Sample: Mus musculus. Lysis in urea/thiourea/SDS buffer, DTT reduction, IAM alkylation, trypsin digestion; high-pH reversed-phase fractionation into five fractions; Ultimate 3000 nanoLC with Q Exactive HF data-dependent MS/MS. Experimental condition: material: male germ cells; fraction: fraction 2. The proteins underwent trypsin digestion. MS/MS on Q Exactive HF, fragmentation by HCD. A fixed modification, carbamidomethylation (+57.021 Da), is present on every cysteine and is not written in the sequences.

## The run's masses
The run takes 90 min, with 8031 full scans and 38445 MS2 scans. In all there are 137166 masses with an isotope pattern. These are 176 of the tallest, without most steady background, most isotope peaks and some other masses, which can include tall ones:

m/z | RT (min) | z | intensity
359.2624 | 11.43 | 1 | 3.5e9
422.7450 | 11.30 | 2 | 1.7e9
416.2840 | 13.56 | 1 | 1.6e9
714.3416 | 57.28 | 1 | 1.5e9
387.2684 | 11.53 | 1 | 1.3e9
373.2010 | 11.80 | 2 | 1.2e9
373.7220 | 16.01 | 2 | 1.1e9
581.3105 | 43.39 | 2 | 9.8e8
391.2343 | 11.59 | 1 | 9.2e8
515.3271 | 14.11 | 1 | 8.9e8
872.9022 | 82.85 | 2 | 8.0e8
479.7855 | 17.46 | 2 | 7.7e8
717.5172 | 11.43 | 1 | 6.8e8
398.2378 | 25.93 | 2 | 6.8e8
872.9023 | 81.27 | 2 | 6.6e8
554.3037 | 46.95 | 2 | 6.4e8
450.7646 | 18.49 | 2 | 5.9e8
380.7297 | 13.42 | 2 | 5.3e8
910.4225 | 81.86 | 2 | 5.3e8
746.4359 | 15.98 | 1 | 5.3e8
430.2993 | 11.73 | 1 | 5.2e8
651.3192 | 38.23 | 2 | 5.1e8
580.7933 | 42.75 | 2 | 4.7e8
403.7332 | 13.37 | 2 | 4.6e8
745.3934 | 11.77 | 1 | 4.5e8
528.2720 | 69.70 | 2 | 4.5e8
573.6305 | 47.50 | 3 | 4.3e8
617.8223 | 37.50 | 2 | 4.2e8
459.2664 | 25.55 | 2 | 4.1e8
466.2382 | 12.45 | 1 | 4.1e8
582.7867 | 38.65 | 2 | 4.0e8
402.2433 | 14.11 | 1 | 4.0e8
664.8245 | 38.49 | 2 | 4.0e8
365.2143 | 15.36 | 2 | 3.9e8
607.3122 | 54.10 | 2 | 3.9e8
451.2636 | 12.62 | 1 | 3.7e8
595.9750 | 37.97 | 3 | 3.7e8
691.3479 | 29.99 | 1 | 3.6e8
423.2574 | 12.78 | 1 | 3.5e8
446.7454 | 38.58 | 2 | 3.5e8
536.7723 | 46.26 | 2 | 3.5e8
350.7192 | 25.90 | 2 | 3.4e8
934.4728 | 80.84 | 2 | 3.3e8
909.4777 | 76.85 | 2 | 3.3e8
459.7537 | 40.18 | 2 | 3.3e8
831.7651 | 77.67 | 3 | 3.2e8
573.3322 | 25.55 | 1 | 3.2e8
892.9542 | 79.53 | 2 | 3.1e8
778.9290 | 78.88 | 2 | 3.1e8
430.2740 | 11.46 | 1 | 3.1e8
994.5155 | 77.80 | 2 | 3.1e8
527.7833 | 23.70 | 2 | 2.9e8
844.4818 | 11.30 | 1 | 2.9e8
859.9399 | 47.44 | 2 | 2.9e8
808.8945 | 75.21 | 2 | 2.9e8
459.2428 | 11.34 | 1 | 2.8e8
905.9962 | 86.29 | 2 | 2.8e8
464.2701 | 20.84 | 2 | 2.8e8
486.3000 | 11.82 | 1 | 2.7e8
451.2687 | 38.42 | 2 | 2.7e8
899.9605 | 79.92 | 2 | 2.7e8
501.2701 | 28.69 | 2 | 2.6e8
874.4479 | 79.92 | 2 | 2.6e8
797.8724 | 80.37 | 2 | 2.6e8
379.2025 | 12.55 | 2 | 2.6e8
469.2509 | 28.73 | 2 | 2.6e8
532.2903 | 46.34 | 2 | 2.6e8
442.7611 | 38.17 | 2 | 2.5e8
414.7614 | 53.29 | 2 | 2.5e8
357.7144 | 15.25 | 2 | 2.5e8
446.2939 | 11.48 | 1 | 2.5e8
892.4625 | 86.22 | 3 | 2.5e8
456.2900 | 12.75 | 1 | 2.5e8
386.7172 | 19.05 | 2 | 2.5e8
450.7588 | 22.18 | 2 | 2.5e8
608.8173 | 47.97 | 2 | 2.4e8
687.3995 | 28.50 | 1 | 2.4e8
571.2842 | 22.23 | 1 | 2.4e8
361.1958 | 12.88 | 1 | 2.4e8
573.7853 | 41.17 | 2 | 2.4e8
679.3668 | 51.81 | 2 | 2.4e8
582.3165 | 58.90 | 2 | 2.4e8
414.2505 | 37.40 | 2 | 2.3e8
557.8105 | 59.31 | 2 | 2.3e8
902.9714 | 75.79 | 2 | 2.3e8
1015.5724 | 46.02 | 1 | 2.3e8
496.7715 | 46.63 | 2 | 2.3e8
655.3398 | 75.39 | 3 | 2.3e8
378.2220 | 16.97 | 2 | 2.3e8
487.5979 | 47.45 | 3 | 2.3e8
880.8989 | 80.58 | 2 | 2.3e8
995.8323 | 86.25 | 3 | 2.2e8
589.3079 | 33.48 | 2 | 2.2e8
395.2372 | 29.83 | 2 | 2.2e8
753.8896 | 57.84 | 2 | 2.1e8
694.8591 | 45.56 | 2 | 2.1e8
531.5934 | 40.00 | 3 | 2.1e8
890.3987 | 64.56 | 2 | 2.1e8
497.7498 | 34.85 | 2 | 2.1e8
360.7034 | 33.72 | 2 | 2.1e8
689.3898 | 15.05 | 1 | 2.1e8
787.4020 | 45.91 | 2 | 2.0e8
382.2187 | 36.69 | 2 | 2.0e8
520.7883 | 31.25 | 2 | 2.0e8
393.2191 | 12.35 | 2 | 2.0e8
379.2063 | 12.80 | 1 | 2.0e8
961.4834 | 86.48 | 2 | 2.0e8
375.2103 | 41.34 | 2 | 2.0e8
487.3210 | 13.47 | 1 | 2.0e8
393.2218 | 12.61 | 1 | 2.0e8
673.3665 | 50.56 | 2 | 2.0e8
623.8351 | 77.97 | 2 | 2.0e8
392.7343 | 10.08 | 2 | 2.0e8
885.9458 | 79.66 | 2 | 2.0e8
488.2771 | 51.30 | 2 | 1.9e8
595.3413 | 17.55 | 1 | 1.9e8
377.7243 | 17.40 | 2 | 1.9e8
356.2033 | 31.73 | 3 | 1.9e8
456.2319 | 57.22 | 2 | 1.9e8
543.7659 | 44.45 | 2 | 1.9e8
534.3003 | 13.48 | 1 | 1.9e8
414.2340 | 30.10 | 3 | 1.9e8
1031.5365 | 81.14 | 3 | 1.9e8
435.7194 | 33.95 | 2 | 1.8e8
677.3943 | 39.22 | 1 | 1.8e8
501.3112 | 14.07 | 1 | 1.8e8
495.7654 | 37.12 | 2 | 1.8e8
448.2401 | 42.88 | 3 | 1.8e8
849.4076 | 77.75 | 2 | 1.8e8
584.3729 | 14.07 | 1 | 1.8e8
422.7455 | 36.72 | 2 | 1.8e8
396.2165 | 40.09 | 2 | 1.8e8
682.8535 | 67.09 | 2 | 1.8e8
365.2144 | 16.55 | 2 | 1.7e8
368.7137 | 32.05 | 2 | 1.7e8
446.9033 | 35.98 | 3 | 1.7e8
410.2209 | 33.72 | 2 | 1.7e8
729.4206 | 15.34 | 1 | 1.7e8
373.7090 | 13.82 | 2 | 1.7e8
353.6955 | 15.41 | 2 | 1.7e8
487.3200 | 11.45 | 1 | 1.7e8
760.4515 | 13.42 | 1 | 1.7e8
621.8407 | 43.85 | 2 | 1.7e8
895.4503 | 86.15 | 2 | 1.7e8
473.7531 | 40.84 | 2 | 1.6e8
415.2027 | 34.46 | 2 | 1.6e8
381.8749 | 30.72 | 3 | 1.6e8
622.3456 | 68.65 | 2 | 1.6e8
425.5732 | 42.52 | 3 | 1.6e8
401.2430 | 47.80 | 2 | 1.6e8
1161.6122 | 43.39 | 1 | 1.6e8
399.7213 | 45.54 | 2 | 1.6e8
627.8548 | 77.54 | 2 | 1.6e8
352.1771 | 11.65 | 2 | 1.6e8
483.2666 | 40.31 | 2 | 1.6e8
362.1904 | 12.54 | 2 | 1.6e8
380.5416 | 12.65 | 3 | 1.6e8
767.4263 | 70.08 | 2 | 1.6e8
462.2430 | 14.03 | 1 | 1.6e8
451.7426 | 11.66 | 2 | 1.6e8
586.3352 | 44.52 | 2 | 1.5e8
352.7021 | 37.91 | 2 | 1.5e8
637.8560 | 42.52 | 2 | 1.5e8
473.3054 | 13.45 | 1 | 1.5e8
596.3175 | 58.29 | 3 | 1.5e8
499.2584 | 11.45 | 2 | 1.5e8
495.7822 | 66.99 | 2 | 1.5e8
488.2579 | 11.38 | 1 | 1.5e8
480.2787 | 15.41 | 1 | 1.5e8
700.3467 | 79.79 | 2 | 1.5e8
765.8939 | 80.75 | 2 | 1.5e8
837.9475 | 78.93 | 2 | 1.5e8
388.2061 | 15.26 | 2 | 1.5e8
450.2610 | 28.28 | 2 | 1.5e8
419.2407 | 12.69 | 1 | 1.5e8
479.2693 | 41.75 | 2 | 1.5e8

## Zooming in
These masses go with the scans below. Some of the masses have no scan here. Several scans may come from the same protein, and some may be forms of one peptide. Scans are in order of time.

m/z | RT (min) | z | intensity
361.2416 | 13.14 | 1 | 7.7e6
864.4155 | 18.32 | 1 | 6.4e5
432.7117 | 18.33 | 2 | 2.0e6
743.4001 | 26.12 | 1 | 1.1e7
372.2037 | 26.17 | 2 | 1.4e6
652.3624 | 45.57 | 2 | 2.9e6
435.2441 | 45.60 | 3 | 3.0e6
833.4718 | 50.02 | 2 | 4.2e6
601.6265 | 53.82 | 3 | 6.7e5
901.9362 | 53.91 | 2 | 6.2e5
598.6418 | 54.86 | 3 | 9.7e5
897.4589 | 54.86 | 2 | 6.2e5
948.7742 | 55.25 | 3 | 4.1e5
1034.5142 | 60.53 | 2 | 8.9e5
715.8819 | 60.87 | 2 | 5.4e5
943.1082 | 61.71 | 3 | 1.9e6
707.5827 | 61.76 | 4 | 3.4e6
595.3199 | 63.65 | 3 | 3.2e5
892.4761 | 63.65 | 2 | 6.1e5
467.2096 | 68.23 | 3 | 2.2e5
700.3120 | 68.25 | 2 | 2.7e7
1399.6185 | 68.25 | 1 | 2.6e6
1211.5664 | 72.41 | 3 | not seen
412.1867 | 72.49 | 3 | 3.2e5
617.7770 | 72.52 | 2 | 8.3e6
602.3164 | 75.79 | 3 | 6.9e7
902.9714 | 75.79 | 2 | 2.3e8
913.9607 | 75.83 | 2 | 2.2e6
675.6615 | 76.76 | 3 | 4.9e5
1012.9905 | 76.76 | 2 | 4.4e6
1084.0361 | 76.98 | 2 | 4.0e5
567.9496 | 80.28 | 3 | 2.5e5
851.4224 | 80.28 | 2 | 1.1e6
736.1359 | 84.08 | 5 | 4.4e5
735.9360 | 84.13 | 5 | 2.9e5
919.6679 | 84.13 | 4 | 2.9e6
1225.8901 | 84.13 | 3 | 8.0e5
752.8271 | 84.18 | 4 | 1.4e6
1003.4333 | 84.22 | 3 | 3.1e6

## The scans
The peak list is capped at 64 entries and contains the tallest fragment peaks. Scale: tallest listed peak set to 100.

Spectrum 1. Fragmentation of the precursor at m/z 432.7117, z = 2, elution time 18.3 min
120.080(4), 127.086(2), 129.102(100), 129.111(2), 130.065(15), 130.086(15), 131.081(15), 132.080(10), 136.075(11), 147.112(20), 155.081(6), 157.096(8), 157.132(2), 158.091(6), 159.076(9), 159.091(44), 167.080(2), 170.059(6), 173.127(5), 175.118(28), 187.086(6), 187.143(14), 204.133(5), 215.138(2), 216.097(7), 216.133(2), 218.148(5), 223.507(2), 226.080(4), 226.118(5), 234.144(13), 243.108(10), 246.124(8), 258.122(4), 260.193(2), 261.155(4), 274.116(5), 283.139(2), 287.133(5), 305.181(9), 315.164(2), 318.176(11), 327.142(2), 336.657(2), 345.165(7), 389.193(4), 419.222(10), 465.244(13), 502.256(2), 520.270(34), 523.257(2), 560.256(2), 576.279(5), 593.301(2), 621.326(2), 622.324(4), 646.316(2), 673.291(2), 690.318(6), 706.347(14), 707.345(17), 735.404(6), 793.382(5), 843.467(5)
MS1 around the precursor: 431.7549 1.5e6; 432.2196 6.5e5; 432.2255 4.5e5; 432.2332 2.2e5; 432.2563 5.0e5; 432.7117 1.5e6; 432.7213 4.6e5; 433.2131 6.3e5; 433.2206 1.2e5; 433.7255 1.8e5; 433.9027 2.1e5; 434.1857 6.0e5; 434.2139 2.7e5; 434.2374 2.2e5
Annotated peaks: y1 at 147.112; y2 at 234.144; y3 at 305.181; y4 at 419.222; y5 at 520.270; y6 at 706.347; y7 at 793.382; b2 at 159.076; y1-H2O at 129.102; y1-NH3 at 130.086; y2-H2O at 216.133; y5-H2O at 502.256; y6-NH3++ at 345.165; b3-H2O at 327.142; a2 at 131.081; int TNA at 287.133; Imm-W at 159.091
Peptide: ASWTNASK
Estimated confidence: confident, 99%
Competing matches: none in contention
Source protein: Ubiquitin carboxyl-terminal hydrolase 9X (Usp9x, P70398) (or a close relative)
Apparently also in the isolation window: GVNQFGNK, 2+, precursor 432.22. Ions: b2 at 157.096; y2 at 261.155; y3 at 318.176; y4 at 465.244; y5 at 593.301; y6 at 707.345

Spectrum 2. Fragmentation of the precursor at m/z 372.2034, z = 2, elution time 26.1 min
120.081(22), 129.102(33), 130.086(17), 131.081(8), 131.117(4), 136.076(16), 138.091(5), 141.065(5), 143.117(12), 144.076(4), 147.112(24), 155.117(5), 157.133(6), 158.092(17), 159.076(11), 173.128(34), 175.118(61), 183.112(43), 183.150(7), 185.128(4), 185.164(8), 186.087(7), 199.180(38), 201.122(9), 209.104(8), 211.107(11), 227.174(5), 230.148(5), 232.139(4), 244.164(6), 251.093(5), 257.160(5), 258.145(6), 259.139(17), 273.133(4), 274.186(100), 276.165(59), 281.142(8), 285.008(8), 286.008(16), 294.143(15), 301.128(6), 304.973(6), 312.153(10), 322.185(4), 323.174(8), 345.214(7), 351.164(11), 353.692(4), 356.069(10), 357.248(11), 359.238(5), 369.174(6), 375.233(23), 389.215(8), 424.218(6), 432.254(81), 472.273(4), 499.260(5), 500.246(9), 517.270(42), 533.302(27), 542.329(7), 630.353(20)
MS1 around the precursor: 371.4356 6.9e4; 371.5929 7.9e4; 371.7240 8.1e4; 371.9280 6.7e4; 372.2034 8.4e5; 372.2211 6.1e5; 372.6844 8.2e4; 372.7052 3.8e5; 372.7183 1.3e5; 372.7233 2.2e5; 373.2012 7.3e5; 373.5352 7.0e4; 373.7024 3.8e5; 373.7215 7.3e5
Annotated peaks: y1 at 175.118; y2 at 276.165; y3 at 375.233; y4 at 432.254; y5 at 533.302; b2 at 211.107; b3 at 312.153; b4 at 369.174; y1-NH3 at 158.092; y2-NH3 at 259.139; b3-H2O at 294.143; b4-H2O at 351.164; a2 at 183.112; int VTG at 258.145
Peptide: [Gln->pyro-Glu]-QVTGVTR
Estimated confidence: confident, 99%
Competing matches: none in contention
Source protein: Nascent polypeptide-associated complex subunit alpha (Naca, Q60817)

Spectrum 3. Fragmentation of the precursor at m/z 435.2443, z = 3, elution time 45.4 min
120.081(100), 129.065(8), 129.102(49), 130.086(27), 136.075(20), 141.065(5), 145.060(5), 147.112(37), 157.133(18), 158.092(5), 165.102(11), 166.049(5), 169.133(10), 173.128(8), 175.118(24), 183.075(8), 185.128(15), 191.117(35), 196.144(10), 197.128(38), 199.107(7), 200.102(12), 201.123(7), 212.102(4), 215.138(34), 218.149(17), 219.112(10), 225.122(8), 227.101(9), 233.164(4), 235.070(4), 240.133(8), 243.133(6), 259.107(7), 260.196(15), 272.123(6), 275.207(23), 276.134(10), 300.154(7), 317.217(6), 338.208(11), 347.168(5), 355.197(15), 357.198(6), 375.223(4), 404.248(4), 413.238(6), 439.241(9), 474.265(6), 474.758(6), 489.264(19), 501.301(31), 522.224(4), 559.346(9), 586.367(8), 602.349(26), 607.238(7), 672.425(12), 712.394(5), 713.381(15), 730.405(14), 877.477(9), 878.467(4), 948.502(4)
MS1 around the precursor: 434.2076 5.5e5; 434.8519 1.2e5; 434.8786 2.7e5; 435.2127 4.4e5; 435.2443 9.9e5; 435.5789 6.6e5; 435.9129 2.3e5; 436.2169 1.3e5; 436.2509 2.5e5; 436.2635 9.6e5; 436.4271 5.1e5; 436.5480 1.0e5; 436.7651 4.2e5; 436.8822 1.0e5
Annotated peaks: y1 at 147.112; y2 at 275.207; y3 at 404.248; y4 at 501.301; y5 at 602.349; y6 at 730.405; y7 at 877.477; y7++ at 439.241; y8 at 948.502; y8++ at 474.758; b2 at 243.133; y1-H2O at 129.102; y1-NH3 at 130.086; y6-H2O at 712.394; y6-NH3 at 713.381; y6-NH3++ at 357.198; b2-H2O at 225.122; b3-H2O at 338.208; a2 at 215.138; int LA-CO at 157.133; int LA at 185.128; int AF-CO at 191.117; int TP at 199.107; int AF at 219.112; int PE at 227.101; int FQ at 276.134; int AFQ at 347.168; int PEK at 355.197; Imm-F at 120.081
Peptide: ELLAFQTPEKK
Estimated confidence: confident, 99%
Competing matches: none in contention
Source protein: Ubiquitin carboxyl-terminal hydrolase 9X (Usp9x, P70398)

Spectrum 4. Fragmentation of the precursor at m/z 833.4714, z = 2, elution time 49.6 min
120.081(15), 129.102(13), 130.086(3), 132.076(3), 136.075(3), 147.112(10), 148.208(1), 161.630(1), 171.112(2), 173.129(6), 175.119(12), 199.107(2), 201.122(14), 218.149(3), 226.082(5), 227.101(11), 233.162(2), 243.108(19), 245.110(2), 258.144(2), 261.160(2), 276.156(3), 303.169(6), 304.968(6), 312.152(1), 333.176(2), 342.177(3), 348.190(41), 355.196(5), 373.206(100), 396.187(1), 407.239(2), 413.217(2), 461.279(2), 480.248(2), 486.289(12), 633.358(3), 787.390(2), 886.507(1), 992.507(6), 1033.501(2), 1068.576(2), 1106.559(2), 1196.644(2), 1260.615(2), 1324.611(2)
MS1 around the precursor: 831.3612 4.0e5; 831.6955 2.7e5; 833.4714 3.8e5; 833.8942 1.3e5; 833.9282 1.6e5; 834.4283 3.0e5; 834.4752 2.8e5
Annotated peaks: -
Peptide: no peptide assigned

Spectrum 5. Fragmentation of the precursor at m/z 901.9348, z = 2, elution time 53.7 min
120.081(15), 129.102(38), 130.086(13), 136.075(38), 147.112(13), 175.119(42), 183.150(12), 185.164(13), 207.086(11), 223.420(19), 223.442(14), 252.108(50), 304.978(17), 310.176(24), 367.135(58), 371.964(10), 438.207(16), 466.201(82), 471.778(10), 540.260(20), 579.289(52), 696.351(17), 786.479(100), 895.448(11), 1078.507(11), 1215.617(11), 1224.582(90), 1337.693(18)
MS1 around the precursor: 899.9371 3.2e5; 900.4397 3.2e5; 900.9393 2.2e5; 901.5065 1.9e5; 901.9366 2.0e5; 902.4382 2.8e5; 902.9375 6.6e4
Annotated peaks: y1 at 147.112; y2 at 310.176; y4 at 540.260; y6 at 696.351; y8 at 895.448; y11 at 1224.582; y12 at 1337.693; b2 at 252.108; b3 at 367.135; b4 at 466.201; b5 at 579.289; y1-H2O at 129.102; y1-NH3 at 130.086; a4 at 438.207; Imm-Y at 136.075
Peptide: HNDVIPTMAQGVTEYK
Estimated confidence: confident, 99%
Competing matches: none in contention
Source protein: [Pyruvate dehydrogenase (acetyl-transferring)] kinase isozyme 1, mitochondrial (Pdk1, Q8BFP9)

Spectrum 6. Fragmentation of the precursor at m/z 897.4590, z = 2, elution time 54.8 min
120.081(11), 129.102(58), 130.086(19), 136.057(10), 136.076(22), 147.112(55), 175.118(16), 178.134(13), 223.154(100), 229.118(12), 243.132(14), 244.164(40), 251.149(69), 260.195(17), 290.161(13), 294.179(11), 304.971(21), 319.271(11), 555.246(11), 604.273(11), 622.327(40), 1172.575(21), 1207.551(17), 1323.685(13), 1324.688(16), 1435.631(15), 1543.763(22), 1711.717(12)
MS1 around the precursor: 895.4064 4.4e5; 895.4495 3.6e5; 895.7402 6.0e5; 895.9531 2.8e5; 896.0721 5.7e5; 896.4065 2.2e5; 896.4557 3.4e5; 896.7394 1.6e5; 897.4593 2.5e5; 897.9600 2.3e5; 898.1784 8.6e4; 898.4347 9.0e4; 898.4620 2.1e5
Annotated peaks: y1 at 147.112; y2 at 260.195; y10 at 1172.575; y14 at 1543.763; b2 at 251.149; b6 at 622.327; b11 at 1207.551; b11++ at 604.273; b13 at 1435.631; y1-H2O at 129.102; y1-NH3 at 130.086; b3-H2O at 290.161; a2 at 223.154; int VE at 229.118
Peptide: HIGSINPNCDVVEVIK
Estimated confidence: probable, 90%
Competing matches: none in contention
Source protein: [Pyruvate dehydrogenase (acetyl-transferring)] kinase isozyme 1, mitochondrial (Pdk1, Q8BFP9)

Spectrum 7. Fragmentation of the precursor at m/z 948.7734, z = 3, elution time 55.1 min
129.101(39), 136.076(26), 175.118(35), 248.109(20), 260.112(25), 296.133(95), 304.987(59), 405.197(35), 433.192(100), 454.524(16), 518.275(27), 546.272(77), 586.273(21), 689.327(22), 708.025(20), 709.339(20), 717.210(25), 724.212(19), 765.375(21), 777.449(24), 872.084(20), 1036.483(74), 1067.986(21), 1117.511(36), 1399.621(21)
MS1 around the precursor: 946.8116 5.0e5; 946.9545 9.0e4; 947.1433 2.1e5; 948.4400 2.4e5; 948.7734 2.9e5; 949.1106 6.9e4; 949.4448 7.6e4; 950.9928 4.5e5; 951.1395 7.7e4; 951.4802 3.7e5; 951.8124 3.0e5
Annotated peaks: y1 at 175.118; y4 at 518.275; y17++ at 1067.986; b3 at 296.133; b4 at 433.192; b5 at 546.272; b6 at 709.339; a4 at 405.197; Imm-Y at 136.076
Peptide: ASHHIYPYPSSQEDEEWLRPVM[Oxidation]R picked at isotope +1
Estimated confidence: probable, 85%
Competing matches: none in contention
Source protein: SWI/SNF complex subunit SMARCC1 (Smarcc1, P97496)

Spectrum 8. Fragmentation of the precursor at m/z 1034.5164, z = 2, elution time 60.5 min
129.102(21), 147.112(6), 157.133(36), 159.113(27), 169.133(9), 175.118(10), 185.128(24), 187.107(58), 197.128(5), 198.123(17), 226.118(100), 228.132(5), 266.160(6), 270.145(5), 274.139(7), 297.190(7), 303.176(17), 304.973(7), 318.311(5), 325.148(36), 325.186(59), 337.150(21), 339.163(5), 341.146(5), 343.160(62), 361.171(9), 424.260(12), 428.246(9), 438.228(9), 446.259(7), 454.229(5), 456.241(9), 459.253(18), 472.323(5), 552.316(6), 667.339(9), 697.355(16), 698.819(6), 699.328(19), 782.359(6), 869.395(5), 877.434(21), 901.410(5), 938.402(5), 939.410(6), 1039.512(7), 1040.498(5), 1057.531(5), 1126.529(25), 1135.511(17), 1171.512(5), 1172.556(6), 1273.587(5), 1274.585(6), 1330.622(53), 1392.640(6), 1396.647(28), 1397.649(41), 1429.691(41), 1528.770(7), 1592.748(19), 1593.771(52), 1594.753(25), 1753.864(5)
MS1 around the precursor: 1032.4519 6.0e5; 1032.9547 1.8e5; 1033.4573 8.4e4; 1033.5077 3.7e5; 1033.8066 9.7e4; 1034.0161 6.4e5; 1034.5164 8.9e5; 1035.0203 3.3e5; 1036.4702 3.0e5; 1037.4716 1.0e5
Annotated peaks: y1 at 147.112; y4 at 552.316; y5 at 667.339; y6 at 782.359; y7 at 869.395; y9 at 1039.512; y10 at 1126.529; y11 at 1273.587; y12 at 1330.622; y13 at 1429.691; y14 at 1528.770; y16 at 1753.864; y16++ at 877.434; b2 at 185.128; y1-H2O at 129.102; a2 at 157.133; int PQV at 325.186; int EPQV at 454.229; y11 isotope at 1274.585
Peptide: AIEPQVVGFSGLSDDKNYK picked at isotope +1
Estimated confidence: confident, 99%
Competing matches: none in contention
Source protein: BAG family molecular chaperone regulator 5 (Bag5, Q8CI32)

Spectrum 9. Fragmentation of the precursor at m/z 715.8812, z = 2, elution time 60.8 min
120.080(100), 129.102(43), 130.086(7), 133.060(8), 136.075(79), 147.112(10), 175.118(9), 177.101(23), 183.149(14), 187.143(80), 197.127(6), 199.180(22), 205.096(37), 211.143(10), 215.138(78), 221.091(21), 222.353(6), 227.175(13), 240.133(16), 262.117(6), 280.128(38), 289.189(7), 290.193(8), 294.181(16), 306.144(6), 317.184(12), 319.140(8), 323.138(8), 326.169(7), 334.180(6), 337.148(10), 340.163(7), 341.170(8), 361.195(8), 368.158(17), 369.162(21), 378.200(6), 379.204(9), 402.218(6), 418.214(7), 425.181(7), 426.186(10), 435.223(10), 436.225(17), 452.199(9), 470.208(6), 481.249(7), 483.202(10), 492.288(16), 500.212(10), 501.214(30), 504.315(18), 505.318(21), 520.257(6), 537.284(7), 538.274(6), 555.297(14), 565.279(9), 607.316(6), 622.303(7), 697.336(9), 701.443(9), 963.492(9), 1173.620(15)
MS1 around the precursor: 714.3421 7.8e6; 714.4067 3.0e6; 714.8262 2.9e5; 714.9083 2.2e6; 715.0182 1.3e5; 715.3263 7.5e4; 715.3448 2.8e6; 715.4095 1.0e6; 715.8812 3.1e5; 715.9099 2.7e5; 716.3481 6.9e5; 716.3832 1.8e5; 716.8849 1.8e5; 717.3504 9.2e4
Annotated peaks: y1 at 175.118; y4 at 492.288; y5 at 607.316; y8 at 963.492; y10 at 1173.620; b2-H2O at 240.133; Imm-F at 120.080
Peptide: EKPIDLQN[Deamidated]FGLR
Estimated confidence: likely, 75%
Competing matches: none in contention
Source protein: SWI/SNF complex subunit SMARCC1 (Smarcc1, P97496), if the peptide is right

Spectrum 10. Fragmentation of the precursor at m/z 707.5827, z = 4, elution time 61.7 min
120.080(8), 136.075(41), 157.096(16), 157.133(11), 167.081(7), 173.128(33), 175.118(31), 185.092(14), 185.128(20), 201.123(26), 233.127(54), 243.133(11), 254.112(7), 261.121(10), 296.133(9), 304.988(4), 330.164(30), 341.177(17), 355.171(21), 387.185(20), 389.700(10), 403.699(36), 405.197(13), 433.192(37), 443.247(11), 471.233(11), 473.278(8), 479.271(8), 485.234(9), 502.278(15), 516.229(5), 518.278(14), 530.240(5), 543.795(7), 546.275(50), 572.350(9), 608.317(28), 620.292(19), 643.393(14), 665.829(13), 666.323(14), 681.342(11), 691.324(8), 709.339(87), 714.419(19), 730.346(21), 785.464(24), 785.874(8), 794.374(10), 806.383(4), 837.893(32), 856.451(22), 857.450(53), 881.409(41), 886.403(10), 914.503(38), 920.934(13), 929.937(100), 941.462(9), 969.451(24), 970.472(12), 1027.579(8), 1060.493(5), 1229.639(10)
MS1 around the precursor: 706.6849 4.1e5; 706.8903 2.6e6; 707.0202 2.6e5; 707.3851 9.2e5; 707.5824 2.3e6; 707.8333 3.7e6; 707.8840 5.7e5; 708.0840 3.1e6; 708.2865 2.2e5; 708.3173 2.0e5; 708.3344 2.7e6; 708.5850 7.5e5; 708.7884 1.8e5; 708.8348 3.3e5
Annotated peaks: y1 at 175.118; y4 at 502.278; y7++ at 479.271; y8++ at 543.795; y9++ at 608.317; y10++ at 665.829; y11++ at 730.346; y12++ at 794.374; y13++ at 837.893; y14++ at 881.409; y15++ at 929.937; y15+++ at 620.292; b3 at 296.133; b4 at 433.192; b5 at 546.275; b6 at 709.339; b6++ at 355.171; b7 at 806.383; b7++ at 403.699; b8 at 969.451; b8++ at 485.234; y4-NH3++ at 243.133; y12-NH3++ at 785.874; y15-H2O++ at 920.934; b6-H2O at 691.324; a4 at 405.197; a5 at 518.278; a6 at 681.342; a8 at 941.462; int PS-CO at 157.096; int PS-H2O at 167.081; int PS at 185.092; int YP-CO at 233.127; int YP at 261.121; Imm-Y at 136.075
Peptide: ASHHIYPYPSSQEDEEWLRPVMR
Estimated confidence: confident, 99%
Competing matches: none in contention
Source protein: SWI/SNF complex subunit SMARCC1 (Smarcc1, P97496)
Apparently also in the isolation window: LASDIEAAAVQAVR, 2+, precursor 707.38. Ions: b2 at 185.128; b4 at 387.185; y4 at 473.278; y5 at 572.350; y7 at 714.419; y9 at 914.503; y10 at 1027.579; y12 at 1229.639

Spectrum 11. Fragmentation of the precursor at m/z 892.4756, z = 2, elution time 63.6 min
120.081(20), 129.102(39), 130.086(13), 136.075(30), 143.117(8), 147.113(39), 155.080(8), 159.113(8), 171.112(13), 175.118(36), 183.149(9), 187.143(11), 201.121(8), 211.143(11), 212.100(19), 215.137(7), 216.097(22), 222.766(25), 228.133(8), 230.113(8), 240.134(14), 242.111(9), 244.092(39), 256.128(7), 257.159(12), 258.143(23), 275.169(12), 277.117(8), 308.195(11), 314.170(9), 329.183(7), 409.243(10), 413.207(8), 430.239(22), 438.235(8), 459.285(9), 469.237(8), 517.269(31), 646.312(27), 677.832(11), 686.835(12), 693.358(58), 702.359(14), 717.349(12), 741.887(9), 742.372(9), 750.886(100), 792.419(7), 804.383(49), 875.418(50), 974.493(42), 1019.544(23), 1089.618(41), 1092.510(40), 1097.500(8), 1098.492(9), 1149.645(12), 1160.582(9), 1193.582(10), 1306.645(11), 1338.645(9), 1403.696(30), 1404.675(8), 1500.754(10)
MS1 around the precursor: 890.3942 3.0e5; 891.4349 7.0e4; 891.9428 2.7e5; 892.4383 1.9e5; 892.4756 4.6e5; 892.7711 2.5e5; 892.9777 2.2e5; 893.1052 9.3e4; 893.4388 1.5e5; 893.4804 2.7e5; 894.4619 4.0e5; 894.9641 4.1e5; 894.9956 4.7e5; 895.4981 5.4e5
Annotated peaks: y1 at 147.113; y2 at 275.169; y4 at 459.285; y9 at 1092.510; y10 at 1193.582; y11 at 1306.645; y12 at 1403.696; y12++ at 702.359; y13 at 1500.754; y13++ at 750.886; b2 at 171.112; y1-H2O at 129.102; y1-NH3 at 130.086; y2-H2O at 257.159; y2-NH3 at 258.143; y12-H2O++ at 693.358; y13-H2O++ at 741.887; y13-NH3++ at 742.372; a2 at 143.117; int LPP at 308.195; int EAL at 314.170; int PPLT at 409.243
Peptide: LGLPPLTPEQQEALQK with a sodium ion in place of a proton (+21.982 Da); the site is not settled
Estimated confidence: probable, 90%
Competing matches: none in contention
Source protein: Poly(U)-binding-splicing factor PUF60 (Puf60, Q3UEB3)

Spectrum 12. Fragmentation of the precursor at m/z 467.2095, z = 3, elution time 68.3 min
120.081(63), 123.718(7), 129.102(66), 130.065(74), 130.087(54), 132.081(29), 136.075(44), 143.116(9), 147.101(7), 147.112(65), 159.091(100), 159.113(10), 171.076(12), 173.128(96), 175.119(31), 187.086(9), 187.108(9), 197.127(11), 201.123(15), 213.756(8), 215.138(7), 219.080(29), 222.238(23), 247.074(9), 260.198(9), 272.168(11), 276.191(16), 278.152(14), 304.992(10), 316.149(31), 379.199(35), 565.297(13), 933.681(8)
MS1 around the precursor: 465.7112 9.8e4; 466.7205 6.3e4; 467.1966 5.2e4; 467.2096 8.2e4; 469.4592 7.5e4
Annotated peaks: y1 at 147.112; y2 at 278.152; y3 at 379.199; y5 at 565.297; b2 at 201.123; b3 at 316.149; y1-H2O at 129.102; y1-NH3 at 130.087; a2 at 173.128; int SV-CO at 159.113; int SV at 187.108; int MS at 219.080; int DM at 247.074; Imm-W at 159.091
Peptide: SIDMSWDSVTMK
Estimated confidence: confident, 99%
Competing matches: none in contention
Source protein: Poly(U)-binding-splicing factor PUF60 (Puf60, Q3UEB3)

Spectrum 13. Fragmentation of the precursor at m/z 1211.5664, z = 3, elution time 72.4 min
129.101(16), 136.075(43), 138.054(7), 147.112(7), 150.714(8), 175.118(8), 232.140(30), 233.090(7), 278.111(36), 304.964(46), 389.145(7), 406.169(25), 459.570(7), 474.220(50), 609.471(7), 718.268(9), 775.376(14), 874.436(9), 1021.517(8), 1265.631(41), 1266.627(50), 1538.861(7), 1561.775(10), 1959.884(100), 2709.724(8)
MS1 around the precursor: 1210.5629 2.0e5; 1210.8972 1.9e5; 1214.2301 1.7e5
Annotated peaks: -
Peptide: no confident match

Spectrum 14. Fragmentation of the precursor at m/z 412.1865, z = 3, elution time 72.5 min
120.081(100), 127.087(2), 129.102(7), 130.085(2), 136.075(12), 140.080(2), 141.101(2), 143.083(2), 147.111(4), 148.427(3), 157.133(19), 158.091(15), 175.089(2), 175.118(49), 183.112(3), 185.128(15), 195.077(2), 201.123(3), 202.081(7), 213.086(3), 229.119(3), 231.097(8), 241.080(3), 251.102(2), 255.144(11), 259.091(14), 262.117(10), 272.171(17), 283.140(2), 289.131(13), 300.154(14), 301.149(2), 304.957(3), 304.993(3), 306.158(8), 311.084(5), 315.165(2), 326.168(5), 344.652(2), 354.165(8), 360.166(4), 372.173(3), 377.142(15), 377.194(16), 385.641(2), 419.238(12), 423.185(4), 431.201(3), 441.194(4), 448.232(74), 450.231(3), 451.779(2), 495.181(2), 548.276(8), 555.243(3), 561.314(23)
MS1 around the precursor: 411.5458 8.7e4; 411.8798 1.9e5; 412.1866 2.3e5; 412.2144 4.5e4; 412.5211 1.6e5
Annotated peaks: y1 at 175.118; y2 at 272.171; y3 at 419.238; y4 at 548.276; b2 at 262.117; b3 at 377.142; y1-NH3 at 158.091; y2-NH3 at 255.144; Imm-F at 120.081; Imm-Y at 136.075
Peptide: FNDYFEFPR
Estimated confidence: confident, 98%
Competing matches: none in contention
Source protein: Ubiquitin carboxyl-terminal hydrolase 9X (Usp9x, P70398) (or a close relative)
Apparently also in the isolation window: EELSNVLAAMR, 3+, precursor 411.55. Ions: b2 at 259.091; y2 at 306.158; b3 at 372.173; y3 at 377.194; y4 at 448.232; y5 at 561.314

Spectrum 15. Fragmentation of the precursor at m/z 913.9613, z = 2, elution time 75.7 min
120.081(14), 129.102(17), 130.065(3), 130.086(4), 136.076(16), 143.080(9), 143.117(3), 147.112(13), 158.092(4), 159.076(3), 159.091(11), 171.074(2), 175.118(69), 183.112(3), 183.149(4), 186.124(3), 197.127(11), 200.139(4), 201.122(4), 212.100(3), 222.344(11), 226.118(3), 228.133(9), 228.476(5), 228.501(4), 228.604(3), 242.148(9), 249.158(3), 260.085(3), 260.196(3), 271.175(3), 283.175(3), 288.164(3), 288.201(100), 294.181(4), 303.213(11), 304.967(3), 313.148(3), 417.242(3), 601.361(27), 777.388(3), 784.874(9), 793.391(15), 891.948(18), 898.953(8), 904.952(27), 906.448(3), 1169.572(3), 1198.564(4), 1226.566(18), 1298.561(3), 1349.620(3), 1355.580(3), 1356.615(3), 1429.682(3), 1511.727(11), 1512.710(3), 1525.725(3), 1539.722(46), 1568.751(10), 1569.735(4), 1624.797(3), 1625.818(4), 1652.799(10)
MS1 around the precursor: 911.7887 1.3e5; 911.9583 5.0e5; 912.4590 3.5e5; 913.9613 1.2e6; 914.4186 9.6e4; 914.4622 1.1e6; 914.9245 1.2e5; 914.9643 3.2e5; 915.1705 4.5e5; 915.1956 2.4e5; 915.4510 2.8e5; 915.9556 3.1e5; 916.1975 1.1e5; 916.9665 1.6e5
Annotated peaks: -
Peptide: no peptide assigned

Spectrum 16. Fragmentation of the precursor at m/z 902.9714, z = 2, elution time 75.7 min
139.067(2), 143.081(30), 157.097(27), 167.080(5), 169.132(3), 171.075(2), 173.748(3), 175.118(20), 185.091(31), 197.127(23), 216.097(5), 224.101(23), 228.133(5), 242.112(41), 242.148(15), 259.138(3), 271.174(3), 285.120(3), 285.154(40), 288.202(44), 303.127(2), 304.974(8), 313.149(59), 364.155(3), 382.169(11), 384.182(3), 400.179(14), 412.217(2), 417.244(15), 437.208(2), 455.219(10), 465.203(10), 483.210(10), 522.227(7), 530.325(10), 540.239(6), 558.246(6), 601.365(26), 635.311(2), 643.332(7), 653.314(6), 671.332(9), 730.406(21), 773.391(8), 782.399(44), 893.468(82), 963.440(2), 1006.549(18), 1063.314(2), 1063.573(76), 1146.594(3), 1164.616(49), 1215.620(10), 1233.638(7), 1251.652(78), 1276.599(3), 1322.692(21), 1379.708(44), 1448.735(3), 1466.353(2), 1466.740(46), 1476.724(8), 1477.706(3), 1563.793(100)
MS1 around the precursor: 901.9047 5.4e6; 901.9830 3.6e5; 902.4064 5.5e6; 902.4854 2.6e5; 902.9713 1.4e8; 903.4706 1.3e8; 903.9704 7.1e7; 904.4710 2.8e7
Annotated peaks: y1 at 175.118; y2 at 288.202; y3 at 417.244; y4 at 530.325; y5 at 601.365; y6 at 730.406; y7 at 893.468; y8 at 1006.549; y9 at 1063.573; y10 at 1164.616; y11 at 1251.652; y12 at 1322.692; y13 at 1379.708; y14 at 1466.740; y15 at 1563.793; y15++ at 782.399; b2 at 143.081; b3 at 242.148; y2-NH3 at 271.174; y11-H2O at 1233.638; y14-H2O at 1448.735; y15-H2O++ at 773.391; int PS-CO at 157.097; int PS-H2O at 167.080; int VP-CO at 169.132; int PS at 185.091; int VP at 197.127; int SGA at 216.097; int PSG-H2O at 224.101; int PSG at 242.112; int SGAS at 303.127; int PSGA at 313.149; int PSGAS at 400.179
Peptide: AAVPSGASTGIYEALELR
Estimated confidence: confident, 99%
Competing matches: none in contention
Source protein: Alpha-enolase (Eno1, P17182) (or a close relative)

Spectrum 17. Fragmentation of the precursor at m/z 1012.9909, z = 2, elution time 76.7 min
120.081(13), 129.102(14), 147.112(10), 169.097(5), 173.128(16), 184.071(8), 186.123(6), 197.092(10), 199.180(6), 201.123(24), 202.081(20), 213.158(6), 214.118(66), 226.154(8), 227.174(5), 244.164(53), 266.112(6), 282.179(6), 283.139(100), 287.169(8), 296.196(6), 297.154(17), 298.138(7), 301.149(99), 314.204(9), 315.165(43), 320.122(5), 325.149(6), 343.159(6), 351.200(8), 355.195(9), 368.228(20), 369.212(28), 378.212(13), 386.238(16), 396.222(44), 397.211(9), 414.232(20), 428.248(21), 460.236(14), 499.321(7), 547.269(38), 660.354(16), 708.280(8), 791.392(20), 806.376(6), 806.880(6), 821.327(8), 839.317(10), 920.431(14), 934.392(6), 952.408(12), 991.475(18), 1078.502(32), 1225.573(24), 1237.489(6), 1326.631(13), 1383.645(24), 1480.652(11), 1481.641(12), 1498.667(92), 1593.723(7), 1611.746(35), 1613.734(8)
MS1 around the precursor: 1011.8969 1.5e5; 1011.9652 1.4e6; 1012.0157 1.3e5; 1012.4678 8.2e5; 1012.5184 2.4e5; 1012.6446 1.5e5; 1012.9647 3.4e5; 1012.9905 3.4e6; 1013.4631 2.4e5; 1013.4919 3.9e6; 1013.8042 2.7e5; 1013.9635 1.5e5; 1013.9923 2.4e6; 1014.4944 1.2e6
Annotated peaks: y1 at 147.112; y2 at 244.164; y4 at 460.236; y5 at 547.269; y6 at 660.354; y7 at 791.392; y8 at 920.431; y9 at 991.475; y10 at 1078.502; y11 at 1225.573; y12 at 1326.631; y13 at 1383.645; y14 at 1498.667; y15 at 1611.746; y15++ at 806.376; b2 at 214.118; b3 at 301.149; b4 at 414.232; y1-H2O at 129.102; y2-H2O at 226.154; y3-H2O at 355.195; y14-H2O at 1480.652; y14-NH3 at 1481.641; b2-NH3 at 197.092; b3-H2O at 283.139; b4-H2O at 396.222; a2 at 186.123; a4 at 386.238; int SL-CO at 173.128; int NS-H2O at 184.071; int LL-CO at 199.180; int SL at 201.123; int NS at 202.081; int LL at 227.174; int SLL-H2O at 296.196; int NSL-H2O at 297.154; int SLL at 314.204; int NSL at 315.165; int NSLL at 428.248; Imm-F at 120.081; y15++ isotope at 806.880
Peptide: VNSLLN[Deamidated]GTFSAEMLSSEPK
Estimated confidence: confident, 99%
Competing matches: none in contention
Source protein: tRNA (adenine(58)-N(1))-methyltransferase non-catalytic subunit TRM6 (Trmt6, Q8CE96)

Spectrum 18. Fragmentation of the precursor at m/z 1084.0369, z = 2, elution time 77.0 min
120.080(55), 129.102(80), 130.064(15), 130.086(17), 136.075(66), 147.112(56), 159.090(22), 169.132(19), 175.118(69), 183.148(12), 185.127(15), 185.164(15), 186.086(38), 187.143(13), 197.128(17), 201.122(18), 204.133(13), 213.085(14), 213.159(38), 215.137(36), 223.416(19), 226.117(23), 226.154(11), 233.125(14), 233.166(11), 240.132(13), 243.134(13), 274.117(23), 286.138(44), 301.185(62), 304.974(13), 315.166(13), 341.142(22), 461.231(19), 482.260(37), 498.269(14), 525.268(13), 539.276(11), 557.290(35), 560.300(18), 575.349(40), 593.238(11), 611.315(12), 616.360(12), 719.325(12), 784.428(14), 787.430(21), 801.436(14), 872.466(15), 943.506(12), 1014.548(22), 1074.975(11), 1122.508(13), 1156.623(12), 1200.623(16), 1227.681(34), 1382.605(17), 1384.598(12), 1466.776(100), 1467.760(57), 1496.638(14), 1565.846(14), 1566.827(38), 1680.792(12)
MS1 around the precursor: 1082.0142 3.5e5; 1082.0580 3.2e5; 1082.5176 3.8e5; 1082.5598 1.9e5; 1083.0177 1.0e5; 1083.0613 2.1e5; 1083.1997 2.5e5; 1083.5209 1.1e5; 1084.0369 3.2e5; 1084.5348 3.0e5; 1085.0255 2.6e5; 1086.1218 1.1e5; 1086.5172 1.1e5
Annotated peaks: y1 at 147.112; y5 at 461.231; y6 at 560.300; y9 at 801.436; y10 at 872.466; y11 at 943.506; y12 at 1014.548; y14 at 1156.623; y15 at 1227.681; y18 at 1466.776; b2 at 186.086; y1-H2O at 129.102; y1-NH3 at 130.086; y9-NH3 at 784.428; int PAA at 240.132
Peptide: GQQGGGSEPAAAAAAAAAAVVAAGDK
Estimated confidence: probable, 90%
Competing matches: none in contention
Source protein: Poly(U)-binding-splicing factor PUF60 (Puf60, Q3UEB3)

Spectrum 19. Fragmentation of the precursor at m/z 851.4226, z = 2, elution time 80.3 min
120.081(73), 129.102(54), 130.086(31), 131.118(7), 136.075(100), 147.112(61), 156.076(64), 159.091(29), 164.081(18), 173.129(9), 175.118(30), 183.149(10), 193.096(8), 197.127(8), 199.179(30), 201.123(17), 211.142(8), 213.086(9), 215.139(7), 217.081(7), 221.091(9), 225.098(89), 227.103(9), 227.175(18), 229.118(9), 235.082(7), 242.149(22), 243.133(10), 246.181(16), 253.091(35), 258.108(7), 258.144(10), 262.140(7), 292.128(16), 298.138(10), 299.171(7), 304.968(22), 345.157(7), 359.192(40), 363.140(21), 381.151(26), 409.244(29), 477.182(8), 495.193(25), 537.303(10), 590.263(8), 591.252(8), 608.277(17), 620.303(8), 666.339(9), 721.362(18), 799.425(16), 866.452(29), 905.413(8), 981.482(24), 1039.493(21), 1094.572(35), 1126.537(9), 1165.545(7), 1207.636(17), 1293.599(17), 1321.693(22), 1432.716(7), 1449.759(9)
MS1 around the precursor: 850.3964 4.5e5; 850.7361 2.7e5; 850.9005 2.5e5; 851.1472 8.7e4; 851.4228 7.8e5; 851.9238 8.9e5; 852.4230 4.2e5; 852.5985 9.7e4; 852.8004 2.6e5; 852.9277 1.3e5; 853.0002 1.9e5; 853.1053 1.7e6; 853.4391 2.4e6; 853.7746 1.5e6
Annotated peaks: y1 at 147.112; y2 at 246.181; y3 at 409.244; y4 at 537.303; y5 at 666.339; y7 at 866.452; y8 at 981.482; y9 at 1094.572; y10 at 1207.636; y11 at 1321.693; y12 at 1449.759; b2 at 253.091; b3 at 381.151; b4 at 495.193; b5 at 608.277; b6 at 721.362; b10 at 1165.545; b11 at 1293.599; y1-H2O at 129.102; y1-NH3 at 130.086; y12-NH3 at 1432.716; b2-H2O at 235.082; b3-H2O at 363.140; b4-H2O at 477.182; b5-H2O at 590.263; b5-NH3 at 591.252; b8-H2O at 905.413; a2 at 225.098; int SL-CO at 173.129; int LL-CO at 199.179; int SL at 201.123; int LE-CO at 215.139; int LL at 227.175; int LD at 229.118; int LE at 243.133; int EQ at 258.108; int QY at 292.128; Imm-Y at 136.075
Peptide: N[Deamidated]HQNLLDSLEQYVK
Estimated confidence: confident, 99%
Competing matches: none in contention
Source protein: Ubiquitin carboxyl-terminal hydrolase 9X (Usp9x, P70398) (or a close relative)

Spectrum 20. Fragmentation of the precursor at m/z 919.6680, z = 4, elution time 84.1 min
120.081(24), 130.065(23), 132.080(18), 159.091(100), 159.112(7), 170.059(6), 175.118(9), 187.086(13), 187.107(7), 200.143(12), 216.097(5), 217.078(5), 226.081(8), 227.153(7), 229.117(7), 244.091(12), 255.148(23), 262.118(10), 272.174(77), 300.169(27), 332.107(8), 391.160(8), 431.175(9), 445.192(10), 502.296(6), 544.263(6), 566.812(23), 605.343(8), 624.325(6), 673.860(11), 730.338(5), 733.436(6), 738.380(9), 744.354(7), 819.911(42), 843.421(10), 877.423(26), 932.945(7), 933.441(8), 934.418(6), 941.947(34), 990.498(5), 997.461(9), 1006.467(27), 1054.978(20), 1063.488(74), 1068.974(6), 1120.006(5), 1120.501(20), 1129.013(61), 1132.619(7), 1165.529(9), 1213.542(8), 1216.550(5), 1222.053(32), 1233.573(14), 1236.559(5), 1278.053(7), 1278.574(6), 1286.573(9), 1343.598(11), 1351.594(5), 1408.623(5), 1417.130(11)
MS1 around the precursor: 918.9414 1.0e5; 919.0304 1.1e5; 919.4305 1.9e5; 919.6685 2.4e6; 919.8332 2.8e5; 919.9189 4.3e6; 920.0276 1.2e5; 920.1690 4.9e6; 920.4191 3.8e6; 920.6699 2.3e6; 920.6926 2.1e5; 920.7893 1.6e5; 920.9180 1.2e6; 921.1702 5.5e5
Annotated peaks: y1 at 175.118; y5 at 605.343; y6 at 733.436; y8++ at 502.296; y9 at 1132.619; y9++ at 566.812; y10++ at 624.325; y11++ at 673.860; y12++ at 738.380; y13++ at 819.911; y14++ at 877.423; y15++ at 941.947; y16++ at 1006.467; y17++ at 1063.488; y18++ at 1129.013; y19++ at 1222.053; y20++ at 1286.573; y21++ at 1343.598; y22++ at 1417.130; b2 at 300.169; b6 at 744.354; b7 at 843.421; b8 at 990.498; b10 at 1233.573; y15-H2O++ at 932.945; y15-NH3++ at 933.441; y16-H2O++ at 997.461; y17-NH3++ at 1054.978; y18-H2O++ at 1120.006; y18-NH3++ at 1120.501; y19-NH3++ at 1213.542; y20-NH3++ at 1278.053; y22-NH3++ at 1408.623; b10-NH3 at 1216.550; a2 at 272.174; int VS-CO at 159.112; int VS at 187.107; int NE-CO at 216.097; int NE-H2O at 226.081; int LD at 229.117; int NE at 244.091; int FN at 262.118; int DTD at 332.107; int FNE at 391.160; int DTDV at 431.175; int LDTD at 445.192; Imm-F at 120.081; Imm-W at 159.091
Peptide: WILDTDVFNEWMNEEDYEVDENRKPVSFR
Estimated confidence: confident, 99%
Competing matches: none in contention
Source protein: SWI/SNF complex subunit SMARCC1 (Smarcc1, P97496)

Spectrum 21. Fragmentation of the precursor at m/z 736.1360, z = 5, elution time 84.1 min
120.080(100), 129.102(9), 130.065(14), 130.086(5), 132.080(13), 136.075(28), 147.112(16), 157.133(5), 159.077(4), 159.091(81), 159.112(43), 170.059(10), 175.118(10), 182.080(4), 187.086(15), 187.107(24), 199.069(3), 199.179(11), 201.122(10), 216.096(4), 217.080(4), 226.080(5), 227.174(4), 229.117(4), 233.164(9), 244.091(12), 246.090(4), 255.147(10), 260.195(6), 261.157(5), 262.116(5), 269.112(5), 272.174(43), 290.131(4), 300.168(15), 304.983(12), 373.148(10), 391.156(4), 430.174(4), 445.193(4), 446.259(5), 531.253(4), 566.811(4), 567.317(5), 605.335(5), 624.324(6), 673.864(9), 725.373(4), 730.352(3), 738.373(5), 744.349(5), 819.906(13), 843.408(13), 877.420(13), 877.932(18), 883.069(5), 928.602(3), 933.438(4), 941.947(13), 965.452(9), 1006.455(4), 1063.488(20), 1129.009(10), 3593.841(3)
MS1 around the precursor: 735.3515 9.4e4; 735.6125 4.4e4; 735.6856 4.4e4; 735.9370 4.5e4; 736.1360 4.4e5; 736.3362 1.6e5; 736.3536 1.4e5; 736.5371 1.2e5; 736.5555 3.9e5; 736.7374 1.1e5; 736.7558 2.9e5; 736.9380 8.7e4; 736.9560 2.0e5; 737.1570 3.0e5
Annotated peaks: y1 at 175.118; y5 at 605.335; y9++ at 566.811; y10++ at 624.324; y11++ at 673.864; y12++ at 738.373; y13++ at 819.906; y14++ at 877.420; y15++ at 941.947; y16++ at 1006.455; y17++ at 1063.488; y18++ at 1129.009; b2 at 300.168; b6 at 744.349; b7 at 843.408; y15-NH3++ at 933.438; a2 at 272.174; int VS-CO at 159.112; int VS at 187.107; int DT-H2O at 199.069; int IL-CO at 199.179; int LD-CO at 201.122; int NE-CO at 216.096; int DT at 217.080; int NE-H2O at 226.080; int IL at 227.174; int LD at 229.117; int NE at 244.091; int MN at 246.090; int FN at 262.116; int FNE-H2O at 373.148; int FNE at 391.156; Imm-F at 120.080; Imm-Y at 136.075; Imm-W at 159.091; y9++ isotope at 567.317
Peptide: WILDTDVFNEWMNEEDYEVDENRKPVSFR picked at isotope +1
Estimated confidence: confident, 98%
Competing matches: none in contention
Source protein: SWI/SNF complex subunit SMARCC1 (Smarcc1, P97496)

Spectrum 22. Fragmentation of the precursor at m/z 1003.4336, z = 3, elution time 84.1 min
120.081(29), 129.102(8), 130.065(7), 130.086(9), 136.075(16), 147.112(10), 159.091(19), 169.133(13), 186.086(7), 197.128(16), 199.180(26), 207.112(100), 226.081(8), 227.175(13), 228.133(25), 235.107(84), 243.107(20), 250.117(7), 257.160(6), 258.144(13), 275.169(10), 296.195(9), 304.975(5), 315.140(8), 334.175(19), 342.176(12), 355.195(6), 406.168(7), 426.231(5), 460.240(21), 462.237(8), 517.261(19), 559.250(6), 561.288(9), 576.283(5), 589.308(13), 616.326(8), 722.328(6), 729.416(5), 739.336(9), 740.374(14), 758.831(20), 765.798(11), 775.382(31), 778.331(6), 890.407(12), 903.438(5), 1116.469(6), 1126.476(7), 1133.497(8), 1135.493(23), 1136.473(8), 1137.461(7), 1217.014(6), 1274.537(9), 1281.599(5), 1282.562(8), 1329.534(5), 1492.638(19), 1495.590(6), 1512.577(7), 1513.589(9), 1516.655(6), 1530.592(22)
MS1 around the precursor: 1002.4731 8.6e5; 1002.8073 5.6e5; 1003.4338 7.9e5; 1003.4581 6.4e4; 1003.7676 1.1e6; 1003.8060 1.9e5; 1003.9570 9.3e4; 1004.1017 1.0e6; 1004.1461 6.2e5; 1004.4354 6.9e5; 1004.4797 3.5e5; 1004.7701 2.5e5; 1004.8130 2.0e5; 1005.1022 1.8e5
Annotated peaks: y1 at 147.112; y2 at 275.169; y5 at 589.308; y6 at 775.382; y7 at 890.407; y9 at 1133.497; y12 at 1492.638; y19++ at 1135.493; y20++ at 1217.014; b2 at 235.107; b3 at 334.175; b4 at 462.237; b5 at 576.283; b6 at 739.336; b13 at 1516.655; y1-H2O at 129.102; y1-NH3 at 130.086; y2-H2O at 257.160; y2-NH3 at 258.144; y9-NH3 at 1116.469; y19-H2O++ at 1126.476; y22-NH3++ at 1329.534; b5-NH3 at 559.250; a2 at 207.112; int PV-CO at 169.133; int PV at 197.128; int VQ at 228.133; int QN at 243.107; int PVV at 296.195; int VQN at 342.176; int QNY at 406.168; Imm-F at 120.081; Imm-Y at 136.075; Imm-W at 159.091
Peptide: SFVQNYPVVSIEDPFDQDDWGAWQK + a calcium ion in place of two protons (+37.947 Da) (site open)
Estimated confidence: probable, 90%
Competing matches: none in contention
Source protein: Alpha-enolase (Eno1, P17182)

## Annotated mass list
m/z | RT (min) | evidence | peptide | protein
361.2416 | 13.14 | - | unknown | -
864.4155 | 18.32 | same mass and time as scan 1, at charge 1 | ASWTNASK | Usp9x (or a close relative)
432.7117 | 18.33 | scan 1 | ASWTNASK | Usp9x (or a close relative)
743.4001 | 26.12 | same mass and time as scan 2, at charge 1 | [Gln->pyro-Glu]-QVTGVTR | Naca
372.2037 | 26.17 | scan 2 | [Gln->pyro-Glu]-QVTGVTR | Naca
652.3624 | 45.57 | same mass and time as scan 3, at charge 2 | ELLAFQTPEKK | Usp9x
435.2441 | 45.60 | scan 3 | ELLAFQTPEKK | Usp9x
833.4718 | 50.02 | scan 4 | unknown | -
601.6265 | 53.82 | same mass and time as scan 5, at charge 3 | HNDVIPTMAQGVTEYK | Pdk1
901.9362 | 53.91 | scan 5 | HNDVIPTMAQGVTEYK | Pdk1
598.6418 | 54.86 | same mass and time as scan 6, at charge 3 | HIGSINPNCDVVEVIK | Pdk1
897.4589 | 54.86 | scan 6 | HIGSINPNCDVVEVIK | Pdk1
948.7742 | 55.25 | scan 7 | ASHHIYPYPSSQEDEEWLRPVM[Oxidation]R picked at isotope +1 | Smarcc1
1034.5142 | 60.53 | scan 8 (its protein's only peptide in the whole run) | AIEPQVVGFSGLSDDKNYK picked at isotope +1 | Bag5 (rests on one peptide)
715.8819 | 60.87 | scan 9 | EKPIDLQN[Deamidated]FGLR (uncertain) | Smarcc1, if the peptide is right
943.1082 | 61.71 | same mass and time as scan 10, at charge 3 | ASHHIYPYPSSQEDEEWLRPVMR | Smarcc1
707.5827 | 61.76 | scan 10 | ASHHIYPYPSSQEDEEWLRPVMR | Smarcc1
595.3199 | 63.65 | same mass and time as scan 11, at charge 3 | LGLPPLTPEQQEALQK, carrying a sodium ion in place of a proton (+21.982 Da) at an undetermined site | Puf60
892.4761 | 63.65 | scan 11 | LGLPPLTPEQQEALQK plus a sodium ion in place of a proton (+21.982 Da), site not determined | Puf60
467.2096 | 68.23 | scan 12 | SIDMSWDSVTMK | Puf60
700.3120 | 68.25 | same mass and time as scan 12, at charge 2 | SIDMSWDSVTMK | Puf60
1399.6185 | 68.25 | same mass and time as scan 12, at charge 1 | SIDMSWDSVTMK | Puf60
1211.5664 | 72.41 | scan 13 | unknown | -
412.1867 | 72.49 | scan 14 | FNDYFEFPR | Usp9x (or a close relative)
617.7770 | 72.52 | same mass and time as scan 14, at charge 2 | FNDYFEFPR | Usp9x (or a close relative)
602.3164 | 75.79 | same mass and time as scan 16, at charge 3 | AAVPSGASTGIYEALELR | Eno1 (or a close relative)
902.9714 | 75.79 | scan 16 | AAVPSGASTGIYEALELR | Eno1 (or a close relative)
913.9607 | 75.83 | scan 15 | unknown | -
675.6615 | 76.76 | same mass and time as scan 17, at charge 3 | VNSLLN[Deamidated]GTFSAEMLSSEPK | Trmt6
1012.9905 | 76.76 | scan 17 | VNSLLN[Deamidated]GTFSAEMLSSEPK | Trmt6
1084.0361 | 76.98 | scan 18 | GQQGGGSEPAAAAAAAAAAVVAAGDK | Puf60
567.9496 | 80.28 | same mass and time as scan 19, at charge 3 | N[Deamidated]HQNLLDSLEQYVK | Usp9x (or a close relative)
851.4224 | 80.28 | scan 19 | N[Deamidated]HQNLLDSLEQYVK | Usp9x (or a close relative)
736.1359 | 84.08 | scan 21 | WILDTDVFNEWMNEEDYEVDENRKPVSFR picked at isotope +1 | Smarcc1
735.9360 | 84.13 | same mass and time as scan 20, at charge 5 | WILDTDVFNEWMNEEDYEVDENRKPVSFR | Smarcc1
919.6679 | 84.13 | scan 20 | WILDTDVFNEWMNEEDYEVDENRKPVSFR | Smarcc1
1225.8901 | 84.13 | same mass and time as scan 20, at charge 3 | WILDTDVFNEWMNEEDYEVDENRKPVSFR | Smarcc1
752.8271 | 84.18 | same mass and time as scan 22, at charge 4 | SFVQNYPVVSIEDPFDQDDWGAWQK + a calcium ion in place of two protons (+37.947 Da) (site open) | Eno1
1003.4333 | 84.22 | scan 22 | SFVQNYPVVSIEDPFDQDDWGAWQK plus a calcium ion in place of two protons (+37.947 Da), site not determined | Eno1

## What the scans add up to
- Scans 1, 3, 14 and 19: 4 peptides of Ubiquitin carboxyl-terminal hydrolase 9X (Usp9x, P70398). These scans cover residues 474-481, 1436-1446, 1746-1759 and 1812-1820 of its 2559 residues. 3 of the peptides could also come from a close relative.
- Scans 5 and 6: 2 peptides of [Pyruvate dehydrogenase (acetyl-transferring)] kinase isozyme 1, mitochondrial (Pdk1, Q8BFP9). These scans cover residues 149-164 and 213-228 of its 434 residues.
- Scans 7, 10, 20 and 21: 2 peptides of SWI/SNF complex subunit SMARCC1 (Smarcc1, P97496). These scans cover residues 201-223 and 268-296 of its 1104 residues. Scan 9 may belong here too.
- Scans 11, 12 and 18: 3 peptides of Poly(U)-binding-splicing factor PUF60 (Puf60, Q3UEB3). These scans cover residues 12-37, 59-74 and 162-173 of its 564 residues.
- Scans 16 and 22: 2 peptides of Alpha-enolase (Eno1, P17182). These scans cover residues 33-50 and 282-306 of its 434 residues. 1 of the peptides could also come from a close relative.